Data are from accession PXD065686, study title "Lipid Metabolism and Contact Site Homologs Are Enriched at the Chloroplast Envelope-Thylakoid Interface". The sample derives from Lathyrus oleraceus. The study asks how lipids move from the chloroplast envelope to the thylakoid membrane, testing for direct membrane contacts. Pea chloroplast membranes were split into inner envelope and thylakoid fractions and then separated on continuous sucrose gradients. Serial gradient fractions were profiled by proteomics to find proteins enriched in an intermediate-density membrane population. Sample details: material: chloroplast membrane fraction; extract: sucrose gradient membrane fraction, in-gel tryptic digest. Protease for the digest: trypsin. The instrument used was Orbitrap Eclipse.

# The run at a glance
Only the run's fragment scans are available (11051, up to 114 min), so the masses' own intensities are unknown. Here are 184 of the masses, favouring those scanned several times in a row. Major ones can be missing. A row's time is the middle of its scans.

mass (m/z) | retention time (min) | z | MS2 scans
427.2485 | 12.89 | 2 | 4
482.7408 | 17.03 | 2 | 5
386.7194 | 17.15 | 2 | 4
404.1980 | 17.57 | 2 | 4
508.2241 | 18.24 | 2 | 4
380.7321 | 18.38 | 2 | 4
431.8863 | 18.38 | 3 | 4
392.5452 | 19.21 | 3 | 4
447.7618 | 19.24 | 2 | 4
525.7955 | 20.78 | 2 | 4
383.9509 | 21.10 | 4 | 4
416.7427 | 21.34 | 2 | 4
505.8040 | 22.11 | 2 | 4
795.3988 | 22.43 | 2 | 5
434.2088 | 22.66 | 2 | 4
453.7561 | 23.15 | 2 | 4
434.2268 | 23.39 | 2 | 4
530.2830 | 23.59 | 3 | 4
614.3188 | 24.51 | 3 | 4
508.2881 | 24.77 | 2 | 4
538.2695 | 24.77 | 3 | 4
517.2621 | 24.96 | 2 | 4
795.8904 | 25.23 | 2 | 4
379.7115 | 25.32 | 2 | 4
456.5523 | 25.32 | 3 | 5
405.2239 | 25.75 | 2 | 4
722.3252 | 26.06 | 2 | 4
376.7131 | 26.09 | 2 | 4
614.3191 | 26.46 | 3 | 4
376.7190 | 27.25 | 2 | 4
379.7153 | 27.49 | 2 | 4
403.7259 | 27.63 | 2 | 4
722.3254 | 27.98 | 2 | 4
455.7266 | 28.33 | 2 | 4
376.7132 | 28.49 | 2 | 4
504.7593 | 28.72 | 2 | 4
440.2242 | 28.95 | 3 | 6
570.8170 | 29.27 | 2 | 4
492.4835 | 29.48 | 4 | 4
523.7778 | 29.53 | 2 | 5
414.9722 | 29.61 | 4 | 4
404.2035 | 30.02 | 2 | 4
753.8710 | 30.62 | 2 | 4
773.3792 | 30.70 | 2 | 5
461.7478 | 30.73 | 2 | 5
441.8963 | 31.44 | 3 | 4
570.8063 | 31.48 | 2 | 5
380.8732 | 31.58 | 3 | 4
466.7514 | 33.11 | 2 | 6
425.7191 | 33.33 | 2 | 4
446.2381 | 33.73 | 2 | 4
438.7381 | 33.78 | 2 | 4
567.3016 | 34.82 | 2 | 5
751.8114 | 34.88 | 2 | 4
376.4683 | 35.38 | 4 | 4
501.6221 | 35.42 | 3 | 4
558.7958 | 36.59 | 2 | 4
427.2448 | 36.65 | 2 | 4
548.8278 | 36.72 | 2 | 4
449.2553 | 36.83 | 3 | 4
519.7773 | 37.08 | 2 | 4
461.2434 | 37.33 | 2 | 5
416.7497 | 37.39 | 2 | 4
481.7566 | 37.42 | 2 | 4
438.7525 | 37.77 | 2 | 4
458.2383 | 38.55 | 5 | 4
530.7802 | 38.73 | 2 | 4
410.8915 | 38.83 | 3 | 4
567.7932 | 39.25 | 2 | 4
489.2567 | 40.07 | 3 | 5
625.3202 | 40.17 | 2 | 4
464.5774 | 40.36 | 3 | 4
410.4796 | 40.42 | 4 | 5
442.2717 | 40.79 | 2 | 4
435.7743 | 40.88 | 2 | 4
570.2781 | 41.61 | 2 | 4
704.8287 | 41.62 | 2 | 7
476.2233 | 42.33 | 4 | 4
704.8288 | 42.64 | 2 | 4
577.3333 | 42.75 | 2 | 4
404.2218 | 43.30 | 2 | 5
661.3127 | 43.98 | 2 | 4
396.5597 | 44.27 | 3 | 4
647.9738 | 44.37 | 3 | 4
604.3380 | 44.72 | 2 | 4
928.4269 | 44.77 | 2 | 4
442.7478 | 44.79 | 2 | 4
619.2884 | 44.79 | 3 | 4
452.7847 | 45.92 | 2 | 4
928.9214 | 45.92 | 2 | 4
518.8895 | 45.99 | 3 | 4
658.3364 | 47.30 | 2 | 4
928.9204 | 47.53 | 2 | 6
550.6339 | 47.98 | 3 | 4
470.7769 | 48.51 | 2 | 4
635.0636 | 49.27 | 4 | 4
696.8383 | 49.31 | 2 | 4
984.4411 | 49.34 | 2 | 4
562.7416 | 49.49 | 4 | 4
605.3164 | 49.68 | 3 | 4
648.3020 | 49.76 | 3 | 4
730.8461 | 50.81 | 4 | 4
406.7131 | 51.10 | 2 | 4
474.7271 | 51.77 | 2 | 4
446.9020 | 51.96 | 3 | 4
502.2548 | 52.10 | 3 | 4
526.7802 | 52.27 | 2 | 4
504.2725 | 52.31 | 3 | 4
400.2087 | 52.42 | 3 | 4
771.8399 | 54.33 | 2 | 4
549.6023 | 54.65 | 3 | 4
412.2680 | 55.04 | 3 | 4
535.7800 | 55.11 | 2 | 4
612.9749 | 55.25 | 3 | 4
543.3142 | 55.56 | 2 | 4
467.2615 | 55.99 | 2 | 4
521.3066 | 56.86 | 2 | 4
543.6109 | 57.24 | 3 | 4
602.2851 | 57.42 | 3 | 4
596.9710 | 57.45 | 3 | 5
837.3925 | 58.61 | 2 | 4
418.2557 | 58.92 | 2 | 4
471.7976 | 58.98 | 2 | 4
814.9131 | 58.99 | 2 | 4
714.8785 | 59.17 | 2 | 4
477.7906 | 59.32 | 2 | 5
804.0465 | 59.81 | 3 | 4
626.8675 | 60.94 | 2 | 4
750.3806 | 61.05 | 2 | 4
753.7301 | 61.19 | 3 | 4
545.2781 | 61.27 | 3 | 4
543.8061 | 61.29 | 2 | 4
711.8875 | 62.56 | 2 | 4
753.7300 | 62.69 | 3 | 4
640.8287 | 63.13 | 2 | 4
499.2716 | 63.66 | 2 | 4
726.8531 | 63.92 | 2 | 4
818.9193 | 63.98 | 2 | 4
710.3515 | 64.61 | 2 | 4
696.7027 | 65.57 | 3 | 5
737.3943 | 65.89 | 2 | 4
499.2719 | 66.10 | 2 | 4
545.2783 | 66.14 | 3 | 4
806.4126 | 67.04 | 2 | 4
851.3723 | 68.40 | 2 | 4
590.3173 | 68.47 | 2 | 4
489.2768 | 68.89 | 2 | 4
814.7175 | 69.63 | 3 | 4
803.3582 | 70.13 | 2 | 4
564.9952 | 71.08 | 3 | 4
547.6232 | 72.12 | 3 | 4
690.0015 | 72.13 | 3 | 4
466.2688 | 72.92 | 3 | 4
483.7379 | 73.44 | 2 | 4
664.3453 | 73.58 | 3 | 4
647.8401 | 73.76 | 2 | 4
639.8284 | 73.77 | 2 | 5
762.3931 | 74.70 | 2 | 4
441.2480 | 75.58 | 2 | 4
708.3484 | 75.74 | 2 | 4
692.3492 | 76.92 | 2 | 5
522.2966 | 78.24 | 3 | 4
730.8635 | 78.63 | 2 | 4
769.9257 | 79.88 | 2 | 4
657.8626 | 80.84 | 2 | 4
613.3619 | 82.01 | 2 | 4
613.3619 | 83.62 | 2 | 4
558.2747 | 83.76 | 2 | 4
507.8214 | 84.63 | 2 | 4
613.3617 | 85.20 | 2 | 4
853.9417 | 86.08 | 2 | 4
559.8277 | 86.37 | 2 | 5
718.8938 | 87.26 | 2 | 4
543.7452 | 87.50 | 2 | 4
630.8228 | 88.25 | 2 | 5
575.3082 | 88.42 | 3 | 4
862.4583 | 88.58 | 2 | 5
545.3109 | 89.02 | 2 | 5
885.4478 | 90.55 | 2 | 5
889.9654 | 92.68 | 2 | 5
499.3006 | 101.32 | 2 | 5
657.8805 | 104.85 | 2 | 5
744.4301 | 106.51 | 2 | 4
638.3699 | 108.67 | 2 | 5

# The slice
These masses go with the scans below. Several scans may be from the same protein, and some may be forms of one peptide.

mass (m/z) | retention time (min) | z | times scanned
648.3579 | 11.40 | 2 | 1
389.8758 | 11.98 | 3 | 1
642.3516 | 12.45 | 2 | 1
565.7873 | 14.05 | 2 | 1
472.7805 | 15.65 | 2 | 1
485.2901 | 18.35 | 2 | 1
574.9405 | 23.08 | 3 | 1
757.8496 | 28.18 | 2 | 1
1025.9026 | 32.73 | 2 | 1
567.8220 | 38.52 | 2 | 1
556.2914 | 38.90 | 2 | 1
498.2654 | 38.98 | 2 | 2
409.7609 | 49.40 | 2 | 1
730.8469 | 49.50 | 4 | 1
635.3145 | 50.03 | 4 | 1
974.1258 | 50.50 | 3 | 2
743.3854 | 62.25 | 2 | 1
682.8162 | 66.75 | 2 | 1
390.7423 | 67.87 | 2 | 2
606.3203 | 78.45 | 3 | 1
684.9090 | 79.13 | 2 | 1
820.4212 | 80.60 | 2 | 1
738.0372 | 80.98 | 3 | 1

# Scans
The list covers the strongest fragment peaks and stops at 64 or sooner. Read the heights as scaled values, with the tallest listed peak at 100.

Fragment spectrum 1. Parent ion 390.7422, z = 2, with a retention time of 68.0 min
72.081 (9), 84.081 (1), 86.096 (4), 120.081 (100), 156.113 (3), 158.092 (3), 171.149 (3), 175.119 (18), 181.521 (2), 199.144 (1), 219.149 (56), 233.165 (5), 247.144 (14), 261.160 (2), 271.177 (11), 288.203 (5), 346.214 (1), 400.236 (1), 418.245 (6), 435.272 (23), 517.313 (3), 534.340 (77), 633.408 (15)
Assignment: no reliable match

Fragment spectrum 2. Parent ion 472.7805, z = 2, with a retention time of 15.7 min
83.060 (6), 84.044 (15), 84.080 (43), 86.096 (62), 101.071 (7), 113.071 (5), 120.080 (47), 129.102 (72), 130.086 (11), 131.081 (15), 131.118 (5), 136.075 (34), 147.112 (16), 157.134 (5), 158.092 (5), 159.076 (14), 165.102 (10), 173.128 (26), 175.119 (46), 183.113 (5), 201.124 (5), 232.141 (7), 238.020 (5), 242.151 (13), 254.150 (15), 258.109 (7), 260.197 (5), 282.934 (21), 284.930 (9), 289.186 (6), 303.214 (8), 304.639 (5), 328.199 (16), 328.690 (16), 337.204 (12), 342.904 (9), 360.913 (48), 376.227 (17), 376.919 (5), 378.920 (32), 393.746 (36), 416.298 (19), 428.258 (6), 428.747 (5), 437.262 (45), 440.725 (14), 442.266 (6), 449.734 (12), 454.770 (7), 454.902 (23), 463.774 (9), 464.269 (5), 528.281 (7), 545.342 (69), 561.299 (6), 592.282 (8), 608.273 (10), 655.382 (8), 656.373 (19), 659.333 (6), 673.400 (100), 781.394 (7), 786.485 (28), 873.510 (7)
Assignment: ASLQEIKR
Confidence: secure, 99%
From: protein-serine/threonine phosphatase (KIW84_052355, A0A9D5AF47)
Assigned peaks: 673.40 y5; 545.34 y4; 86.10 imm. L/I; 175.12 y1; 437.26 y7++; 84.08 imm. K-NH3; 393.75 y6++; 786.49 y6; 173.13 internal-SL-CO; 656.37 y5-NH3; 416.30 y3; 328.20 y5-H2O++; 328.69 y5-NH3++; 131.08 a2; 254.15 b3-H2O; 84.04 imm. E-H2O; 159.08 b2; 242.15 internal-LQ; 337.20 y5++; 463.77 precursor-H2O++; 303.21 y2; 873.51 y7; 101.07 imm. Q; 258.11 internal-QE; 428.26 y7-H2O++; 428.75 y7-NH3++; 158.09 y1-NH3; 201.12 internal-SL; 183.11 internal-SL-H2O; 464.27 precursor-NH3++

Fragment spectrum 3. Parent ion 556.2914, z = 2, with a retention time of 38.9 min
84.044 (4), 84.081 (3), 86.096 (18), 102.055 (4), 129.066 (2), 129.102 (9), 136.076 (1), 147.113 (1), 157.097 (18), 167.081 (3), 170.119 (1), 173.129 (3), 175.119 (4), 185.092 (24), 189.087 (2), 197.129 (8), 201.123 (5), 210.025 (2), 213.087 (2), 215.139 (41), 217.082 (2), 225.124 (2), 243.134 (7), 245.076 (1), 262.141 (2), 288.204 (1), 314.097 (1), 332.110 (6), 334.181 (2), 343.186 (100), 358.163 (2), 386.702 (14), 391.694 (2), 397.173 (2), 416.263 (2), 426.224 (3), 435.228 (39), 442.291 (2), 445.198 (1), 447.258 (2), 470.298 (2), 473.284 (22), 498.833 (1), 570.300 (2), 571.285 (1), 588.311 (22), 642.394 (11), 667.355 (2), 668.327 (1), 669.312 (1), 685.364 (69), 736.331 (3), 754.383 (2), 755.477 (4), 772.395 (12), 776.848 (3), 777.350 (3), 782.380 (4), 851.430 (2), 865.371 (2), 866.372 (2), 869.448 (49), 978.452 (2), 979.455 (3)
Assignment: no reliable match

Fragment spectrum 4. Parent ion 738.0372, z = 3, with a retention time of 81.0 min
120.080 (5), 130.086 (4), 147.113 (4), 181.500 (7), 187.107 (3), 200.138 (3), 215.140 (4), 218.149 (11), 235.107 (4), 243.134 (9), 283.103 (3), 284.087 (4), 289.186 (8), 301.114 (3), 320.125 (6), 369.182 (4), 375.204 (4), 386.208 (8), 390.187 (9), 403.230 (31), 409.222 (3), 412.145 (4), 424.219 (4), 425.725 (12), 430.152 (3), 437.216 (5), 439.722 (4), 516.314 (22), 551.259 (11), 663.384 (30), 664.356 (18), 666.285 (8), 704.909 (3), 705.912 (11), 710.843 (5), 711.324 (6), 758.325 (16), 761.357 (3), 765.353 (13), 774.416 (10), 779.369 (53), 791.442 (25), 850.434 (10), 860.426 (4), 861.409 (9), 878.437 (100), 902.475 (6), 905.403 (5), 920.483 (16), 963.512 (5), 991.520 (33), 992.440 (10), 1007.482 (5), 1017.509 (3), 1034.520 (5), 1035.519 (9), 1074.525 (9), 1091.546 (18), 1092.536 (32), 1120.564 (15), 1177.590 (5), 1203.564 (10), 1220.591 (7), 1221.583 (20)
Assignment: no peptide assigned
Part of the spectrum fits: LGEHNIDVLEGNEQFINAAK (3+), giving 147.11 y1; 218.15 y2; 289.19 y3; 403.23 y4; 437.22 b4; 516.31 y5; 551.26 b5; 663.38 y6; 779.37 b7; 791.44 y7; 878.44 b8; 920.48 y8; 991.52 b9; 1034.52 y9; 1091.55 y10; 1120.56 b10; 1177.59 b11; 1220.59 y11

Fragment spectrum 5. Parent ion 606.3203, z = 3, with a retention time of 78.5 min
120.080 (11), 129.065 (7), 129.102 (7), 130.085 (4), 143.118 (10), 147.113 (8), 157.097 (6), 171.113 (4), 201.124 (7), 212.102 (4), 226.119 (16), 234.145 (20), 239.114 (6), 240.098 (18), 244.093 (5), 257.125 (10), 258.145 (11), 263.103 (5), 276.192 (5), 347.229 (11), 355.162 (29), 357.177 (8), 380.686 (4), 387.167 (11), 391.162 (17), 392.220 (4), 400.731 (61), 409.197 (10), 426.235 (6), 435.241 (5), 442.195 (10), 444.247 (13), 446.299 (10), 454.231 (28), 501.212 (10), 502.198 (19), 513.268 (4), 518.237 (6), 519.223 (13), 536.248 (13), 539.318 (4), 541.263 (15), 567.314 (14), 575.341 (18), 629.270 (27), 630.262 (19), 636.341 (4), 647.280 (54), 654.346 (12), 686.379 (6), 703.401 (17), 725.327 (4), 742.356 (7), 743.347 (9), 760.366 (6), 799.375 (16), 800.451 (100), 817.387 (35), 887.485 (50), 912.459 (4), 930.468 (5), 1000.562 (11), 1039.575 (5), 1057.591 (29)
Assignment: QQFDQIGLSPQEVISK
Confidence: secure, 99%
From: Protein TIC 40, chloroplastic (TIC40, Q8GT66)
Assigned peaks: 800.45 y7; 400.73 y7++; 647.28 b5; 887.49 y8; 817.39 b7; 355.16 internal-PQE; 1057.59 y10; 454.23 internal-PQEV; 629.27 b5-H2O; 234.15 y2; 502.20 b4-NH3; 575.34 y5; 240.10 b2-NH3; 391.16 internal-QFD; 703.40 y6; 226.12 internal-PQ; 799.38 b7-H2O; 567.31 internal-PQEVI; 519.22 b4; 444.25 y8++; 654.35 internal-PQEVIS; 387.17 b3-NH3; 120.08 imm. F; 1000.56 y9; 347.23 y3; 258.15 internal-GLS; 501.21 b4-H2O; 257.13 b2; 442.20 internal-SPQE; 446.30 y4; 143.12 internal-IG-CO; 147.11 y1; 357.18 internal-DQI; 129.10 y1-H2O; 201.12 internal-LS; 742.36 b6-H2O; 760.37 b6; 426.24 internal-LSPQ; 239.11 b2-H2O; 686.38 y6-NH3; 435.24 y8-H2O++; 1039.58 y10-H2O; 930.47 b8; 263.10 internal-FD; 244.09 internal-DQ; 392.22 y7-NH3++; 130.09 y1-NH3; 912.46 b8-H2O; 171.11 internal-IG

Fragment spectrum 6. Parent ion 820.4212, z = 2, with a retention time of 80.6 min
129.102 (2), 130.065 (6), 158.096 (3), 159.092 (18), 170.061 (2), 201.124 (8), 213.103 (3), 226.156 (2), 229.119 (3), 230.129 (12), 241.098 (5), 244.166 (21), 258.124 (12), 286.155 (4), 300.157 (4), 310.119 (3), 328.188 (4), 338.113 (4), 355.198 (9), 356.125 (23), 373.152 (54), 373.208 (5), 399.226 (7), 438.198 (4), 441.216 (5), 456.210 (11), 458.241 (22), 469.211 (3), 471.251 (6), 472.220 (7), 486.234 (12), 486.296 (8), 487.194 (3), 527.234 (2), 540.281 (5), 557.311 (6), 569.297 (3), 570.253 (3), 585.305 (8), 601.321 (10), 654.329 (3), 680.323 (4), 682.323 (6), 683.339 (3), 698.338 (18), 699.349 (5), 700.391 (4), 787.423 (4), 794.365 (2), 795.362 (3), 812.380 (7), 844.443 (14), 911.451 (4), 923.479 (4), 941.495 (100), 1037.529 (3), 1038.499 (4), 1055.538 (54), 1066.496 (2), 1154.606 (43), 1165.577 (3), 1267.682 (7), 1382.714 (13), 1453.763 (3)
Assignment: WADIVNPGSVDIEPK
Confidence: secure, 99%
From: Chlorophyll a-b binding protein, chloroplastic (KIW84_013739, A0A9D5BL80)
Assigned peaks: 941.50 y9; 1055.54 y10; 373.15 b3; 1154.61 y11; 458.24 a4; 244.17 y2; 159.09 imm. W; 844.44 y8; 1382.71 y13; 258.12 b2; 486.23 b4; 230.13 a2; 456.21 internal-PGSVD; 601.32 y5; 355.20 y3-H2O; 486.30 y4; 585.31 b5; 201.12 internal-DI-CO; 1267.68 y12; 399.23 internal-ADIV; 471.25 y9++; 682.32 b6-NH3; 557.31 a5; 699.35 b6; 373.21 y3; 300.16 internal-ADI; 923.48 y9-H2O; 700.39 y6; 787.42 y7; 328.19 internal-DIV; 1453.76 y14; 229.12 internal-DI; 1037.53 y10-H2O; 569.30 y11-NH3++; 129.10 y1-H2O; 226.16 y2-H2O

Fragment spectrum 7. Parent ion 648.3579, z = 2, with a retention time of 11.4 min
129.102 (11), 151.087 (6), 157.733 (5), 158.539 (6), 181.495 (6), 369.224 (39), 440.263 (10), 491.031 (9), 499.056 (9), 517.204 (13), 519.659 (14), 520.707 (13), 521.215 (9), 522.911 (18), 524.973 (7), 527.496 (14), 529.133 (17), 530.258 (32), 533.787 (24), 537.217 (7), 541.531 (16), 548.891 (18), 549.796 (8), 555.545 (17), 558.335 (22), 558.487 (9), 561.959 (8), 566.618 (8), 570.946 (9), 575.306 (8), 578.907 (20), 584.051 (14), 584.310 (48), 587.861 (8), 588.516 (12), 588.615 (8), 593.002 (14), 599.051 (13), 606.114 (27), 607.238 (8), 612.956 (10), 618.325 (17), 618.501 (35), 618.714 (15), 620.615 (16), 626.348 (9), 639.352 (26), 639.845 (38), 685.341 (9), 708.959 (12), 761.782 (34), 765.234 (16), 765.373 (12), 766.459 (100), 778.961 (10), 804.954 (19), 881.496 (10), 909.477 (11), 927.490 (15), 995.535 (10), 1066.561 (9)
Assignment: KTANDPTKAPPR
Confidence: secure, 99%
From: Tic21 (Q09S70)
Assigned peaks: 766.46 y7; 584.31 y11++; 369.22 y3; 639.85 precursor-NH3++; 530.26 b5; 639.35 precursor-H2O++; 533.79 y10++; 927.49 b9; 909.48 b9-H2O; 881.50 y8; 995.54 y9; 440.26 y4; 1066.56 y10; 575.31 y11-H2O++

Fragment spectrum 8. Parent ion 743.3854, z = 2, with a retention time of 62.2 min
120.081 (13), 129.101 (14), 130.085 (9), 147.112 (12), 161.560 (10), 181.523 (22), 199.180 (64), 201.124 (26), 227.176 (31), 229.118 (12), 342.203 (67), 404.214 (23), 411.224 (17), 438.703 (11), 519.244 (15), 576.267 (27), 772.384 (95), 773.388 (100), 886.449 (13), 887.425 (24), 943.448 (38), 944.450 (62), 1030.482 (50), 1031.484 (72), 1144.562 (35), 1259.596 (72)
Assignment: none found
Part of the spectrum fits: ILDLSGNPVGDEGAK (2+), giving 147.11 y1; 227.18 b2; 342.20 b3; 404.21 y4; 519.24 y5; 772.38 y8; 943.45 y10; 1030.48 y11

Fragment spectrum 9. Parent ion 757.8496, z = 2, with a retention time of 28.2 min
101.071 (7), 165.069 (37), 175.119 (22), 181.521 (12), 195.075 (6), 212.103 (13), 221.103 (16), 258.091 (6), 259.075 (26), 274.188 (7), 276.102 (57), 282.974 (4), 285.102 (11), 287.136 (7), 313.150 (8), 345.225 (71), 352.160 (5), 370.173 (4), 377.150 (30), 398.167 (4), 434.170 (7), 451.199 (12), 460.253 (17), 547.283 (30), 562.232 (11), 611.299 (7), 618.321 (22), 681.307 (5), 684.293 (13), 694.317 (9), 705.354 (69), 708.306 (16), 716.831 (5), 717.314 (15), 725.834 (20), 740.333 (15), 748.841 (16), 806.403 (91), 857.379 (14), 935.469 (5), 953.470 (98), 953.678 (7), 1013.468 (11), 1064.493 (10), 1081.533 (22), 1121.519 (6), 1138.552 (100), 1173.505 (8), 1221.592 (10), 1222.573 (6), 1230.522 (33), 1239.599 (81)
Assignment: no peptide assigned

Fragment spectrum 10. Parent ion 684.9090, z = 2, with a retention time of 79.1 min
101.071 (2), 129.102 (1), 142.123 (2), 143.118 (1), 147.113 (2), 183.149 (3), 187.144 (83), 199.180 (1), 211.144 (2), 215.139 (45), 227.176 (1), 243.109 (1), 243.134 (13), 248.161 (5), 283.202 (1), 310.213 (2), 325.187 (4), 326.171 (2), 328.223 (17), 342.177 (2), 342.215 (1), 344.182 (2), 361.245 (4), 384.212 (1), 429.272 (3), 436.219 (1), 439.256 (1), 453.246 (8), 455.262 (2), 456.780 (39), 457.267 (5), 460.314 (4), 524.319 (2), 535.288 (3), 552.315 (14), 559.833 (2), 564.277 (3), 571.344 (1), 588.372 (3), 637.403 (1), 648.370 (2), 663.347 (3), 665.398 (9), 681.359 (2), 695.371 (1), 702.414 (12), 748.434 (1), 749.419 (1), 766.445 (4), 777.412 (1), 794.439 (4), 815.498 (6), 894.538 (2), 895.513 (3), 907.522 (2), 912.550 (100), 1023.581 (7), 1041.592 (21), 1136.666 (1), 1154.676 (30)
Assignment: TILEPLNQVITK
Confidence: secure, 99%
From: Fructokinase-like 2 (KIW84_023860, A0A9D4YIK8)
Assigned peaks: 912.55 y8; 187.14 a2; 215.14 b2; 456.78 y8++; 1154.68 y10; 1041.59 y9; 328.22 b3; 552.32 internal-PLNQV; 243.13 internal-LE; 702.41 y6; 665.40 internal-PLNQVI; 453.25 internal-PLNQ; 1023.58 y9-H2O; 815.50 y7; 457.27 b4; 248.16 y2; 361.25 y3; 460.31 y4; 325.19 internal-PLN; 183.15 internal-PL-CO; 588.37 y5; 429.27 a4; 310.21 b3-H2O; 342.18 internal-NQV; 147.11 y1; 894.54 y8-H2O; 211.14 internal-PL; 101.07 imm. Q; 455.26 internal-LNQV; 227.18 internal-IL; 439.26 b4-H2O; 243.11 internal-NQ; 199.18 internal-IL-CO; 571.34 y5-NH3; 1136.67 y10-H2O; 129.10 y1-H2O

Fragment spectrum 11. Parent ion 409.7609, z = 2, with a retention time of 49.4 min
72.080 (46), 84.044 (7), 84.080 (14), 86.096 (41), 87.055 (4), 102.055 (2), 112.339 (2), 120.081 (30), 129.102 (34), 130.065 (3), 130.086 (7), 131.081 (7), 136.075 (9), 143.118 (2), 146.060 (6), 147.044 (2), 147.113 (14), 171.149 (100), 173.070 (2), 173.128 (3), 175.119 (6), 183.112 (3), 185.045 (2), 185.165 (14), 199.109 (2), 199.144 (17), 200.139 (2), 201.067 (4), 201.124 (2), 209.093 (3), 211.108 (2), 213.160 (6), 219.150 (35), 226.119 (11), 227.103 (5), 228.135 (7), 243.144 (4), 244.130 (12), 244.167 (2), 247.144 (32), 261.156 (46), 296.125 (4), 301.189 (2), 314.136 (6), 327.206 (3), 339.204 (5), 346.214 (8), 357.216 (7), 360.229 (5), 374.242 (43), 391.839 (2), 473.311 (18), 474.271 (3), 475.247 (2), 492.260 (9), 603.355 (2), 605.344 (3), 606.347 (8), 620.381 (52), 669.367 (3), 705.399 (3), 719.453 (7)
Assignment: VVFVLNK
Confidence: secure, 99%
From: G domain-containing protein (KIW84_061688, A0A9D5A791)
Assigned peaks: 171.15 a2; 620.38 y5; 72.08 imm. V; 261.16 y2; 374.24 y3; 86.10 imm. L/I; 219.15 internal-VF-CO; 129.10 y1-H2O; 247.14 internal-VF; 120.08 imm. F; 473.31 y4; 199.14 b2; 147.11 y1; 84.08 imm. K-NH3; 185.17 internal-VL-CO; 244.13 y2-NH3; 346.21 b3; 228.14 internal-LN; 357.22 y3-NH3; 719.45 y6; 130.09 y1-NH3; 213.16 internal-VL; 360.23 y6++; 87.06 imm. N; 474.27 internal-FVLN; 327.21 internal-VLN; 200.14 internal-LN-CO; 603.36 y5-NH3

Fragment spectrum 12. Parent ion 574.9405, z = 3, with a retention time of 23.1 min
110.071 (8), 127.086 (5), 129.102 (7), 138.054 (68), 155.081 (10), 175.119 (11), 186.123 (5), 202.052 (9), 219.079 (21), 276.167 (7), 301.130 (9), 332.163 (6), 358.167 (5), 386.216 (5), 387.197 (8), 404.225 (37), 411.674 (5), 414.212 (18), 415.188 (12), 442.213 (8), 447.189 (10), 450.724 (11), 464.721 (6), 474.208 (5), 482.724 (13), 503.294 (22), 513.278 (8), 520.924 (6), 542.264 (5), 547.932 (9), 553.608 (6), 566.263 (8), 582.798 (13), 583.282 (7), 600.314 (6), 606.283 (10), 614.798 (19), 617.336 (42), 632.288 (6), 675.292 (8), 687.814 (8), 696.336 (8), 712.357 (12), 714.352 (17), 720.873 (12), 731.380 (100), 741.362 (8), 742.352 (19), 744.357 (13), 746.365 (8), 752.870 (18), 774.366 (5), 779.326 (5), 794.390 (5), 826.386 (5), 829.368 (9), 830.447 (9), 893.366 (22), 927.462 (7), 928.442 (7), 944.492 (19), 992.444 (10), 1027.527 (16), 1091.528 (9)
Assignment: AM(+15.99)LYHM(+15.99)NVNNVQTR
Confidence: secure, 99%
From: Fructokinase-like 2 (KIW84_023860, A0A9D4YIK8)
Assigned peaks: 731.38 y6; 617.34 y5; 404.23 y3; 893.37 b7; 503.29 y4; 219.08 b2; 614.80 y10++; 944.49 y8; 752.87 y12++; 414.21 internal-LYH; 714.35 y6-NH3; 1027.53 y9-CH4SO; 744.36 y12-NH3++; 582.80 y10-CH4SO++; 720.87 y12-CH4SO++; 175.12 y1; 447.19 b7++; 606.28 y10-NH3++; 992.44 b8; 155.08 b2-CH4SO; 830.45 y7; 301.13 internal-YH; 1091.53 y9; 829.37 b7-CH4SO; 696.34 y11++; 387.20 y3-NH3; 110.07 imm. H; 687.81 y11-NH3++; 928.44 b8-CH4SO; 276.17 y2; 927.46 y8-NH3; 600.31 y5-NH3; 332.16 b3; 632.29 b5; 553.61 precursor-CH4SO+++; 826.39 y13++; 386.22 y3-H2O; 779.33 b6; 794.39 y13-CH4SO++

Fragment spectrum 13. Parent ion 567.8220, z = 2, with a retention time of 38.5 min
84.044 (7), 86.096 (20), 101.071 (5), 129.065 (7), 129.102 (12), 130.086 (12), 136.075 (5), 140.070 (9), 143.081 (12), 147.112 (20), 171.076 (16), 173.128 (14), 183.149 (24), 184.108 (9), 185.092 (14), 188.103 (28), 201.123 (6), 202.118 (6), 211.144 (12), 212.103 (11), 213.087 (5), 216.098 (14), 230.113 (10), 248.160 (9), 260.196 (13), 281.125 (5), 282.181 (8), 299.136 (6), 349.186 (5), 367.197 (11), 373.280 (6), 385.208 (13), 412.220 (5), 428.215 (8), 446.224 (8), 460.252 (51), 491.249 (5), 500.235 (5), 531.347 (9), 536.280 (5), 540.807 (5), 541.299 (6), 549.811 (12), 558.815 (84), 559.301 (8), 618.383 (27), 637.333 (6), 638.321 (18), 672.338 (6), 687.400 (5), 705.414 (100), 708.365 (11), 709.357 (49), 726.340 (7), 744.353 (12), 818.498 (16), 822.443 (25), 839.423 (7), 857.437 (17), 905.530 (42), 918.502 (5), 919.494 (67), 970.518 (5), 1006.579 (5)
Assignment: QTSISSGTLIK
Confidence: secure, 99%
From: Phosphotransferase (KIW84_070475, A0A9D4VGX1)
Assigned peaks: 705.41 y7; 558.82 precursor-H2O++; 905.53 y9; 618.38 y6; 86.10 imm. L/I; 147.11 y1; 857.44 b9-H2O; 818.50 y8; 173.13 internal-SI-CO; 260.20 y2; 744.35 b8-H2O; 130.09 y1-NH3; 129.10 y1-H2O; 212.10 b2-H2O; 230.11 b2; 531.35 y5; 84.04 imm. Q-NH3; 202.12 a2; 299.14 b3-H2O; 201.12 internal-SI; 373.28 y3; 1006.58 y10; 970.52 b10-H2O; 213.09 b2-NH3; 687.40 y7-H2O; 500.24 b5-NH3; 412.22 b4-H2O; 101.07 a1

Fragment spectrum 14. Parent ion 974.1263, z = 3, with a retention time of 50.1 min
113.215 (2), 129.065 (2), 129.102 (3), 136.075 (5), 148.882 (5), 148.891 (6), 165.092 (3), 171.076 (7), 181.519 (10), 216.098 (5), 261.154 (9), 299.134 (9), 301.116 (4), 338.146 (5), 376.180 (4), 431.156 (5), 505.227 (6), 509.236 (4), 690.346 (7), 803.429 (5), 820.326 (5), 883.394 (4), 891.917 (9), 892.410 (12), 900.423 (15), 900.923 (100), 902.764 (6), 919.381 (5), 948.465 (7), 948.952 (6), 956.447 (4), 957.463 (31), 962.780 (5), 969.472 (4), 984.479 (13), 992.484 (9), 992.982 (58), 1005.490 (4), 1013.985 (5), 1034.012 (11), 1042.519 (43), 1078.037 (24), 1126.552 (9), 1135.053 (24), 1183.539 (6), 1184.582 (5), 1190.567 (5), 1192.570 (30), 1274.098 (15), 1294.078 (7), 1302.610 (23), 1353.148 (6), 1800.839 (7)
Assignment: GASTGYDNAVALPAGGRGDEEELGKEN(+0.98)NK
Confidence: probable, 85%
Not ruled out: GASTGYDNAVALPAGGRGDEEELGKENN(+0.98)K (outside chance, 10%)
Too few site-determining ions to place the modification firmly.
From: Oxygen-evolving enhancer protein 1, chloroplastic (PSBO, P14226)
Assigned peaks for the leading candidate: 900.92 y17++; 992.98 y19++; 1042.52 y20++; 957.46 y18++; 1192.57 y23++; 1078.04 y21++; 1135.05 y22++; 1302.61 y25++; 1274.10 y24++; 984.48 y19-NH3++; 892.41 y17-NH3++; 1034.01 y20-NH3++; 299.13 b4-H2O; 1126.55 y22-NH3++; 891.92 y17-H2O++; 261.15 y2; 690.35 y6; 948.47 y18-H2O++; 1800.84 y17; 1294.08 y25-NH3++; 505.23 y4; 948.95 y18-NH3++; 1353.15 y26++; 136.08 imm. Y; 919.38 b10-NH3; 1190.57 y10; 803.43 y7; 216.10 b3; 376.18 y3; 301.12 internal-DNA; 129.10 y1-H2O; 129.07 b2

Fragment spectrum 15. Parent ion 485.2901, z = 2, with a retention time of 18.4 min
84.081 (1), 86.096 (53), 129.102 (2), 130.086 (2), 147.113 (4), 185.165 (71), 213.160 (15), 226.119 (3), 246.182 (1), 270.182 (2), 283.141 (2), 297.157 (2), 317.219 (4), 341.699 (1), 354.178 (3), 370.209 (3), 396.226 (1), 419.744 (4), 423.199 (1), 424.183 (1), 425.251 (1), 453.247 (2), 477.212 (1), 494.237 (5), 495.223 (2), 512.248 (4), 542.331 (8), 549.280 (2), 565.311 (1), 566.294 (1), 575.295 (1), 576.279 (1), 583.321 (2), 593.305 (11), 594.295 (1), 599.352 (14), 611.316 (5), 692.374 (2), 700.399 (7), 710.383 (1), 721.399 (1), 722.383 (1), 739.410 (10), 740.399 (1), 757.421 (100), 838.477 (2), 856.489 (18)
Assignment: IVGTGPQAVK
Confidence: secure, 99%
From: peptidylprolyl isomerase (KIW84_072207, A0A9D4VMD4)
Assigned peaks: 757.42 y8; 185.17 a2; 86.10 imm. L/I; 856.49 y9; 213.16 b2; 599.35 y6; 739.41 y8-H2O; 542.33 y5; 700.40 y7; 147.11 y1; 317.22 y3; 419.74 y9-H2O++; 370.21 y8-H2O++; 354.18 internal-GPQA; 226.12 internal-PQ; 838.48 y9-H2O; 297.16 internal-PQA; 130.09 y1-NH3; 270.18 b3; 129.10 y1-H2O; 283.14 internal-GPQ; 396.23 internal-PQAV; 246.18 y2; 84.08 imm. K-NH3; 740.40 y8-NH3; 341.70 y7-H2O++

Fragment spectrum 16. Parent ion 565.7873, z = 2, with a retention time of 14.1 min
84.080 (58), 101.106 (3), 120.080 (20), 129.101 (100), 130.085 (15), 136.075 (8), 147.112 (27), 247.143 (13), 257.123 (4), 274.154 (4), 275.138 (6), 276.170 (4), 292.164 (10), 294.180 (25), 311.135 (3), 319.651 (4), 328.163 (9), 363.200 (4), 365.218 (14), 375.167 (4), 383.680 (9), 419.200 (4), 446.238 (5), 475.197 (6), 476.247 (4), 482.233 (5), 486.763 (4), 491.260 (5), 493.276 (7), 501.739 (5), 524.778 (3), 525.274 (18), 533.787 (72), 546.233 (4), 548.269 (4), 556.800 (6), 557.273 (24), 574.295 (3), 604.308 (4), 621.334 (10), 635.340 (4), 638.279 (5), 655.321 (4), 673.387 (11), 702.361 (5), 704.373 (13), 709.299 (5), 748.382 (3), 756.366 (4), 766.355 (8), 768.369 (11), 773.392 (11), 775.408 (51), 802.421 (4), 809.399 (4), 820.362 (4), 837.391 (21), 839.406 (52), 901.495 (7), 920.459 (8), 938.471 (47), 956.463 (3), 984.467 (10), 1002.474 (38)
Assignment: KYAM(+15.99)QQAFK
Confidence: secure, 99%
From: Protein TIC 40, chloroplastic (TIC40, Q8GT66)
Assigned peaks: 129.10 y1-H2O; 533.79 precursor-CH4SO++; 84.08 imm. K-NH3; 839.41 y7; 775.41 y7-CH4SO; 938.47 y8-CH4SO; 1002.47 y8; 147.11 y1; 294.18 y2; 557.27 precursor-NH3++; 837.39 b7; 120.08 imm. F; 130.09 y1-NH3; 365.22 y3; 704.37 y6-CH4SO; 247.14 y4++; 768.37 y6; 773.39 b7-CH4SO; 984.47 b8; 292.16 b2; 621.33 y5; 328.16 internal-QQA; 383.68 b6++; 766.36 b6; 136.08 imm. Y; 920.46 b8-CH4SO; 493.28 y4; 275.14 b2-NH3; 475.20 internal-AM(+15.99)QQ; 446.24 b4-CH4SO; 501.74 y8++; 419.20 b7++; 604.31 y5-NH3; 319.65 b5++; 363.20 b3; 809.40 a7; 274.15 b2-H2O; 820.36 b7-NH3; 375.17 b6-NH3++; 476.25 y4-NH3; 276.17 y2-H2O; 257.12 internal-QQ; 101.11 a1; 574.30 b5-CH4SO; 311.14 b5-NH3++; 956.46 a8

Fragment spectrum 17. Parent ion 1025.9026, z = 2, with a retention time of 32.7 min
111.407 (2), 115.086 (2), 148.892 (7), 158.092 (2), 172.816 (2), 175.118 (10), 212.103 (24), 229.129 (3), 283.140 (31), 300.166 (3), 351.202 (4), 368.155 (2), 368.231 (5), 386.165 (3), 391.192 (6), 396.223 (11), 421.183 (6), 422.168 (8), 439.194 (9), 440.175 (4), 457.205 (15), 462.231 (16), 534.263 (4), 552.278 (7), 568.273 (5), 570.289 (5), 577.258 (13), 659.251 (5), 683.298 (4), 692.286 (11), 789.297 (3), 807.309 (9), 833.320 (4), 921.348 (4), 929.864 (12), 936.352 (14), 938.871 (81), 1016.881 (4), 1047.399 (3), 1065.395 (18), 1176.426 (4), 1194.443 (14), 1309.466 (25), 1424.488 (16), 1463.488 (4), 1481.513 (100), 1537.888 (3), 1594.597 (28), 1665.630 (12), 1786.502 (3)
Assignment: SSPNALGDDEEEDDDATDR
Confidence: secure, 99%
From: Plastid division protein PDV2 (KIW84_075564, A0A9D4VVP6)
Assigned peaks: 1481.51 y13; 938.87 y17++; 283.14 internal-PNA; 1594.60 y14; 1309.47 y11; 212.10 internal-PN; 1065.40 y9; 1424.49 y12; 462.23 y4; 457.21 b5; 936.35 y8; 1194.44 y10; 577.26 y5; 929.86 y17-H2O++; 1665.63 y15; 692.29 y6; 396.22 internal-PNAL; 175.12 y1; 807.31 y7; 439.19 b5-H2O; 552.28 b6-H2O; 391.19 y3; 568.27 internal-PNALGD; 570.29 b6; 440.18 b5-NH3; 1176.43 y10-H2O; 1463.49 y13-H2O; 833.32 y15++; 386.17 b4; 789.30 y7-H2O; 158.09 y1-NH3; 368.16 b4-H2O

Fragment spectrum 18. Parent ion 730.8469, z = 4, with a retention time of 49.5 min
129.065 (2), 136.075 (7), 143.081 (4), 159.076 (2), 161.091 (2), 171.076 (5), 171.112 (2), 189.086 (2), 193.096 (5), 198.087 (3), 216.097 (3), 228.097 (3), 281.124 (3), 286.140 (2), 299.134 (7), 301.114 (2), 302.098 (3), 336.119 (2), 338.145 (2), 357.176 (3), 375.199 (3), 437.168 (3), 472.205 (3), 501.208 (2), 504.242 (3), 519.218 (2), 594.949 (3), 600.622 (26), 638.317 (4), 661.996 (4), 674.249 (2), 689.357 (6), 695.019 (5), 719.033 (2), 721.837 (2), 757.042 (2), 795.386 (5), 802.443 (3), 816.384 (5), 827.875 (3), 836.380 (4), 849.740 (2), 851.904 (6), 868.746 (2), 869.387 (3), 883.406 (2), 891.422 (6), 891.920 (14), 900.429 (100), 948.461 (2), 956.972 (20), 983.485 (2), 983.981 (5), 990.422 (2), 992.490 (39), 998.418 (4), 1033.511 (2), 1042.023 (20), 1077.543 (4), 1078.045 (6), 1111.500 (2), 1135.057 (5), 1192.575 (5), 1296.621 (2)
The same neutral mass as scan 14, in a different charge state. A modification may sit on another residue here, which would move the fragments between the two sites. Shared peaks include scan 14's b2, b3, y22++ and y23++.
Assignment: GASTGYDN(+0.98)AVALPAGGRGDEEELGKENNK
Confidence: secure, 98%
From: Oxygen-evolving enhancer protein 1, chloroplastic (PSBO, P14226)
Assigned peaks: 900.43 y17++; 992.49 y19++; 600.62 y17+++; 1042.02 y20++; 956.97 y18++; 891.92 y17-NH3++; 136.08 imm. Y; 299.13 b4-H2O; 891.42 y17-H2O++; 1078.05 y21++ 13C; 689.36 y6; 851.90 y16++; 171.08 internal-ST-H2O; 1192.58 y23++; 983.98 y19-NH3++; 795.39 y23+++; 1135.06 y22++; 816.38 y15++; 695.02 y20+++; 638.32 y18+++; 1077.54 y21++; 662.00 y19+++; 198.09 b3-H2O; 802.44 y7; 357.18 internal-N(+0.98)AVA; 504.24 y4; 302.10 internal-DN(+0.98)A; 216.10 b3; 375.20 y3; 437.17 internal-TGYD; 1033.51 y20-NH3++; 948.46 y18-NH3++; 849.74 y24+++; 286.14 internal-N(+0.98)AV; 983.49 y19-H2O++; 990.42 b11-H2O; 868.75 y25+++; 336.12 internal-GYD; 171.11 internal-AV; 757.04 y22+++; 159.08 internal-AS; 519.22 b6-H2O; 189.09 internal-ST; 161.09 internal-ST-CO; 129.07 b2

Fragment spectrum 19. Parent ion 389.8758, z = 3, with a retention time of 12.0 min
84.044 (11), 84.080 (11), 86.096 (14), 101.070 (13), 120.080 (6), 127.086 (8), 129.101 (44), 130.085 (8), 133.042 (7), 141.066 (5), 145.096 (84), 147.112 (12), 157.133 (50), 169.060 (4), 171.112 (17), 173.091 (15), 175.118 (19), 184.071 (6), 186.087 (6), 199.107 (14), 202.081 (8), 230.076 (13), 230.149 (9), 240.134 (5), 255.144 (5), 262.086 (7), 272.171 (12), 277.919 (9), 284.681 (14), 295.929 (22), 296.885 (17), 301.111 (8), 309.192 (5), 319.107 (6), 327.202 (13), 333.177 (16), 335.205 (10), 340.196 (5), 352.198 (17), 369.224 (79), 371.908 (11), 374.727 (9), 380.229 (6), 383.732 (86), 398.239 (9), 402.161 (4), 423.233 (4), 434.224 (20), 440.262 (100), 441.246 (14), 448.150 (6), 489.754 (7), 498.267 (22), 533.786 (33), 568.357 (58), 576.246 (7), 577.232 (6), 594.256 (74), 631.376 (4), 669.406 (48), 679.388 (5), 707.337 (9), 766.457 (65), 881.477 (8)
Against scan 7, this peptide measures about 128.10 Da lighter. Shared peaks include that scan's y3, y4, y7, y8 and y10++. Shifted by that mass: that scan's b5 to 402.16 (b4 here).
Assignment: TANDPTKAPPR
Confidence: secure, 99%
From: Tic21 (Q09S70)
Assigned peaks: 440.26 y4; 383.73 y7++; 145.10 a2; 369.22 y3; 766.46 y7; 568.36 y5; 669.41 y6; 533.79 y10++; 498.27 y9++; 175.12 y1; 352.20 y3-NH3; 171.11 internal-PT-CO; 173.09 b2; 441.25 y8++; 199.11 internal-PT; 284.68 y5++; 230.08 internal-ND; 327.20 internal-PTK; 272.17 y2; 84.08 imm. K-NH3; 335.21 y6++; 374.73 y7-H2O++; 230.15 internal-TK; 398.24 internal-PTKA; 881.48 y8; 301.11 internal-AND; 202.08 internal-ND-CO; 489.75 y9-NH3++; 186.09 internal-AN; 255.14 y2-NH3; 309.19 internal-PTK-H2O; 402.16 b4; 423.23 y4-NH3

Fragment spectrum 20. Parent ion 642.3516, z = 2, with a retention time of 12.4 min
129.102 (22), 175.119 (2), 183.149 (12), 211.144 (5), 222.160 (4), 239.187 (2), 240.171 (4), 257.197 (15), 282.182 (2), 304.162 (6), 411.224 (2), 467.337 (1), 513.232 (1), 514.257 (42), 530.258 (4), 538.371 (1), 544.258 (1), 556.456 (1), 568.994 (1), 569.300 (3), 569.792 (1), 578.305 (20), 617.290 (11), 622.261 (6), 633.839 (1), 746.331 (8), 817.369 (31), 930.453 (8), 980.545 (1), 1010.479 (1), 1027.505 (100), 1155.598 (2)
Assignment: KKPIAESPEER
Confidence: secure, 99%
From: Fructokinase-like 2 (KIW84_023860, A0A9D4YIK8)
Assigned peaks: 1027.51 y9; 514.26 y9++; 817.37 y7; 578.31 y10++; 257.20 b2; 183.15 internal-PI-CO; 617.29 y5; 930.45 y8; 746.33 y6; 304.16 y2; 211.14 internal-PI; 530.26 y4; 240.17 b2-NH3; 569.30 y10-H2O++; 282.18 internal-PIA; 175.12 y1; 411.22 internal-PIAE; 239.19 b2-H2O; 1155.60 y10; 569.79 y10-NH3++; 980.55 b9; 1010.48 y9-NH3; 633.84 precursor-NH3++; 467.34 b4; 538.37 b5; 513.23 y4-NH3

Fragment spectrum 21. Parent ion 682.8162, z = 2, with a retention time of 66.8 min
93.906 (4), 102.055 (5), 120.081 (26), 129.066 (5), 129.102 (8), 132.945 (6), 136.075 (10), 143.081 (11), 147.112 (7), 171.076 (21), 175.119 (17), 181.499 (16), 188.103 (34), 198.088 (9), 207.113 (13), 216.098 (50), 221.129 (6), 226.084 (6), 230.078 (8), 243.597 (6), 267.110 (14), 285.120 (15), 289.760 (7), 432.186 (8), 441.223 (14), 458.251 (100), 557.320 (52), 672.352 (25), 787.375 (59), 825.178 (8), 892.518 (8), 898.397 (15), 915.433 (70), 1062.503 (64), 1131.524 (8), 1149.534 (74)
Assignment: NTSFQDDVPWR
Confidence: secure, 99%
From: Uncharacterized protein (KIW84_031567, A0A9D5AVE4)
Assigned peaks: 458.25 y3; 1149.53 y9; 915.43 y7; 1062.50 y8; 787.38 y6; 557.32 y4; 216.10 b2; 188.10 a2; 120.08 imm. F; 672.35 y5; 175.12 y1; 285.12 b3-H2O; 441.22 y3-NH3; 198.09 b2-H2O; 1131.52 y9-H2O; 432.19 b4-H2O

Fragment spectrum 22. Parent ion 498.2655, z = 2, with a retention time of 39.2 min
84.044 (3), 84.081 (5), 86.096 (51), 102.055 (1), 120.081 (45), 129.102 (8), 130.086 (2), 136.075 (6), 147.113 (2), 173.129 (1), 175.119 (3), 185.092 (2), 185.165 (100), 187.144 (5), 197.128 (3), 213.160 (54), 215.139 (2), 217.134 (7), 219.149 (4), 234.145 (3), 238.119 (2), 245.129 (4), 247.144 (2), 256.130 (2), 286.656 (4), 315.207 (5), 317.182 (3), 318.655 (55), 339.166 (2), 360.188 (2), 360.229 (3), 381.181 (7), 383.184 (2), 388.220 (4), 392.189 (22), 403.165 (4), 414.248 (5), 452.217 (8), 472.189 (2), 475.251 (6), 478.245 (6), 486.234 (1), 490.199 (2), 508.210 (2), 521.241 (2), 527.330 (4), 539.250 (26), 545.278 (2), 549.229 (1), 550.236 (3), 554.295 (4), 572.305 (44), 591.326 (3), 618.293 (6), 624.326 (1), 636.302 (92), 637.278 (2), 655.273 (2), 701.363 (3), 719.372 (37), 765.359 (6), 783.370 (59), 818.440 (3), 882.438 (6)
Assignment: IVFPSAM(+15.99)SK
Confidence: secure, 99%
From: Plastid division regulator MinE (KIW84_023729, A0A9D5BC48)
Assigned peaks: 185.17 a2; 636.30 y6; 783.37 y7; 318.66 y6++; 213.16 b2; 86.10 imm. L/I; 120.08 imm. F; 572.31 y6-CH4SO; 719.37 y7-CH4SO; 539.25 y5; 392.19 y7++; 452.22 y4; 129.10 y1-H2O; 217.13 internal-FP-CO; 381.18 y3; 475.25 y5-CH4SO; 765.36 y7-H2O; 882.44 y8; 618.29 y6-H2O; 84.08 imm. K-NH3; 219.15 internal-VF-CO; 388.22 y4-CH4SO; 403.17 internal-PSAM(+15.99); 245.13 internal-FP; 286.66 y6-CH4SO++; 317.18 y3-CH4SO; 818.44 y8-CH4SO; 360.23 b3; 234.15 y2; 147.11 y1; 521.24 y5-H2O; 256.13 internal-PSA; 490.20 internal-PSAM(+15.99)S; 383.18 y7-H2O++; 247.14 internal-VF; 238.12 internal-PSA-H2O; 185.09 internal-PS; 130.09 y1-NH3; 360.19 y7-CH4SO++

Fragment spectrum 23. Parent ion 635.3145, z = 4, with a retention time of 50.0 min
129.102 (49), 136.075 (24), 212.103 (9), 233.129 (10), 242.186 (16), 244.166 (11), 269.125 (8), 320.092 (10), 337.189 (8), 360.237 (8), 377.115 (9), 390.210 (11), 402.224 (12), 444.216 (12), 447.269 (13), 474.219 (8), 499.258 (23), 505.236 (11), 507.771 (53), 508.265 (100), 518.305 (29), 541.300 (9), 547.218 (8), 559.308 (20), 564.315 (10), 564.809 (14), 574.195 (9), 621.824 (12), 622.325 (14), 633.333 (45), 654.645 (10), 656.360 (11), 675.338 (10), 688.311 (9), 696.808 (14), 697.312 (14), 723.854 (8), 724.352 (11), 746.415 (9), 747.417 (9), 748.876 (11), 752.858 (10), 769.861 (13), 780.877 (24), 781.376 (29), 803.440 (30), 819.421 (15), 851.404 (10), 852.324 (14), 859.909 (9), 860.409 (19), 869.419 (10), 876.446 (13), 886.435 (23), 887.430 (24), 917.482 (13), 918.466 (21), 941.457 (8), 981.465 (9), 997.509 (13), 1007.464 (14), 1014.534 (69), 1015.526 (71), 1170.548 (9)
Assignment: not identified
Part of the spectrum fits: IKTDTPYGTGGGM(+15.99)DLPNGLDASGRK (4+), giving 242.19 b2; 360.24 y3; 447.27 y4; 518.31 y5; 559.31 b5; 633.33 y6; 656.36 b6; 746.42 y7; 803.44 y8; 819.42 b7; 876.45 b8; 917.48 y9; 1014.53 y10

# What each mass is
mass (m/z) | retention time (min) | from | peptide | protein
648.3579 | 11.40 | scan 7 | KTANDPTKAPPR | Tic21 (Q09S70)
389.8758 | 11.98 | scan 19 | TANDPTKAPPR | Tic21 (Q09S70)
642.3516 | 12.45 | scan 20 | KKPIAESPEER | Fructokinase-like 2 (A0A9D4YIK8)
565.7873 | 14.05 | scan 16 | KYAM(+15.99)QQAFK | TIC40
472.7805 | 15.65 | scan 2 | ASLQEIKR | protein-serine/threonine phosphatase (A0A9D5AF47)
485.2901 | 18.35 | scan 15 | IVGTGPQAVK | peptidylprolyl isomerase (A0A9D4VMD4)
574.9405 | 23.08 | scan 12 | AM(+15.99)LYHM(+15.99)NVNNVQTR | Fructokinase-like 2 (A0A9D4YIK8)
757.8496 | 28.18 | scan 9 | unassigned | -
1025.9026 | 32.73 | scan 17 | SSPNALGDDEEEDDDATDR | Plastid division protein PDV2 (A0A9D4VVP6)
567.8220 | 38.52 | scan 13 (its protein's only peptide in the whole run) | QTSISSGTLIK | Phosphotransferase (A0A9D4VGX1) (rests on one peptide)
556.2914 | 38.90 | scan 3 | unassigned | -
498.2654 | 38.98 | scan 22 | IVFPSAM(+15.99)SK | Plastid division regulator MinE (A0A9D5BC48)
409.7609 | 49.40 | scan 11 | VVFVLNK | G domain-containing protein (A0A9D5A791)
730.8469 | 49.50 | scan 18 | GASTGYDN(+0.98)AVALPAGGRGDEEELGKENNK | PSBO
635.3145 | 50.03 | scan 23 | unassigned | -
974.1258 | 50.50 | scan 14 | GASTGYDNAVALPAGGRGDEEELGKEN(+0.98)NK (site uncertain) | PSBO
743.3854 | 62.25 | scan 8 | unassigned | -
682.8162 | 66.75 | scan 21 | NTSFQDDVPWR | Uncharacterized protein (A0A9D5AVE4)
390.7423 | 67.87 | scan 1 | unassigned | -
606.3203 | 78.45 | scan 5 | QQFDQIGLSPQEVISK | TIC40
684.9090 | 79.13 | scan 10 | TILEPLNQVITK | Fructokinase-like 2 (A0A9D4YIK8)
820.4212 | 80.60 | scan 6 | WADIVNPGSVDIEPK | Chlorophyll a-b binding protein, chloroplastic (A0A9D5BL80)
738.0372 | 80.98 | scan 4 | unassigned | -

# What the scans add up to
- Scans 5 and 16: 2 peptides of Protein TIC 40, chloroplastic (TIC40, Q8GT66). These scans cover residues 125-133 and 364-379 of its 436 residues.
- Scans 7 and 19: 2 peptides of Tic21 (Q09S70). These scans cover residues 171-182 of its 283 residues.
- Scans 10, 12 and 20: 3 peptides of Fructokinase-like 2 (KIW84_023860, A0A9D4YIK8). These scans cover residues 90-100, 292-305 and 579-590 of its 590 residues.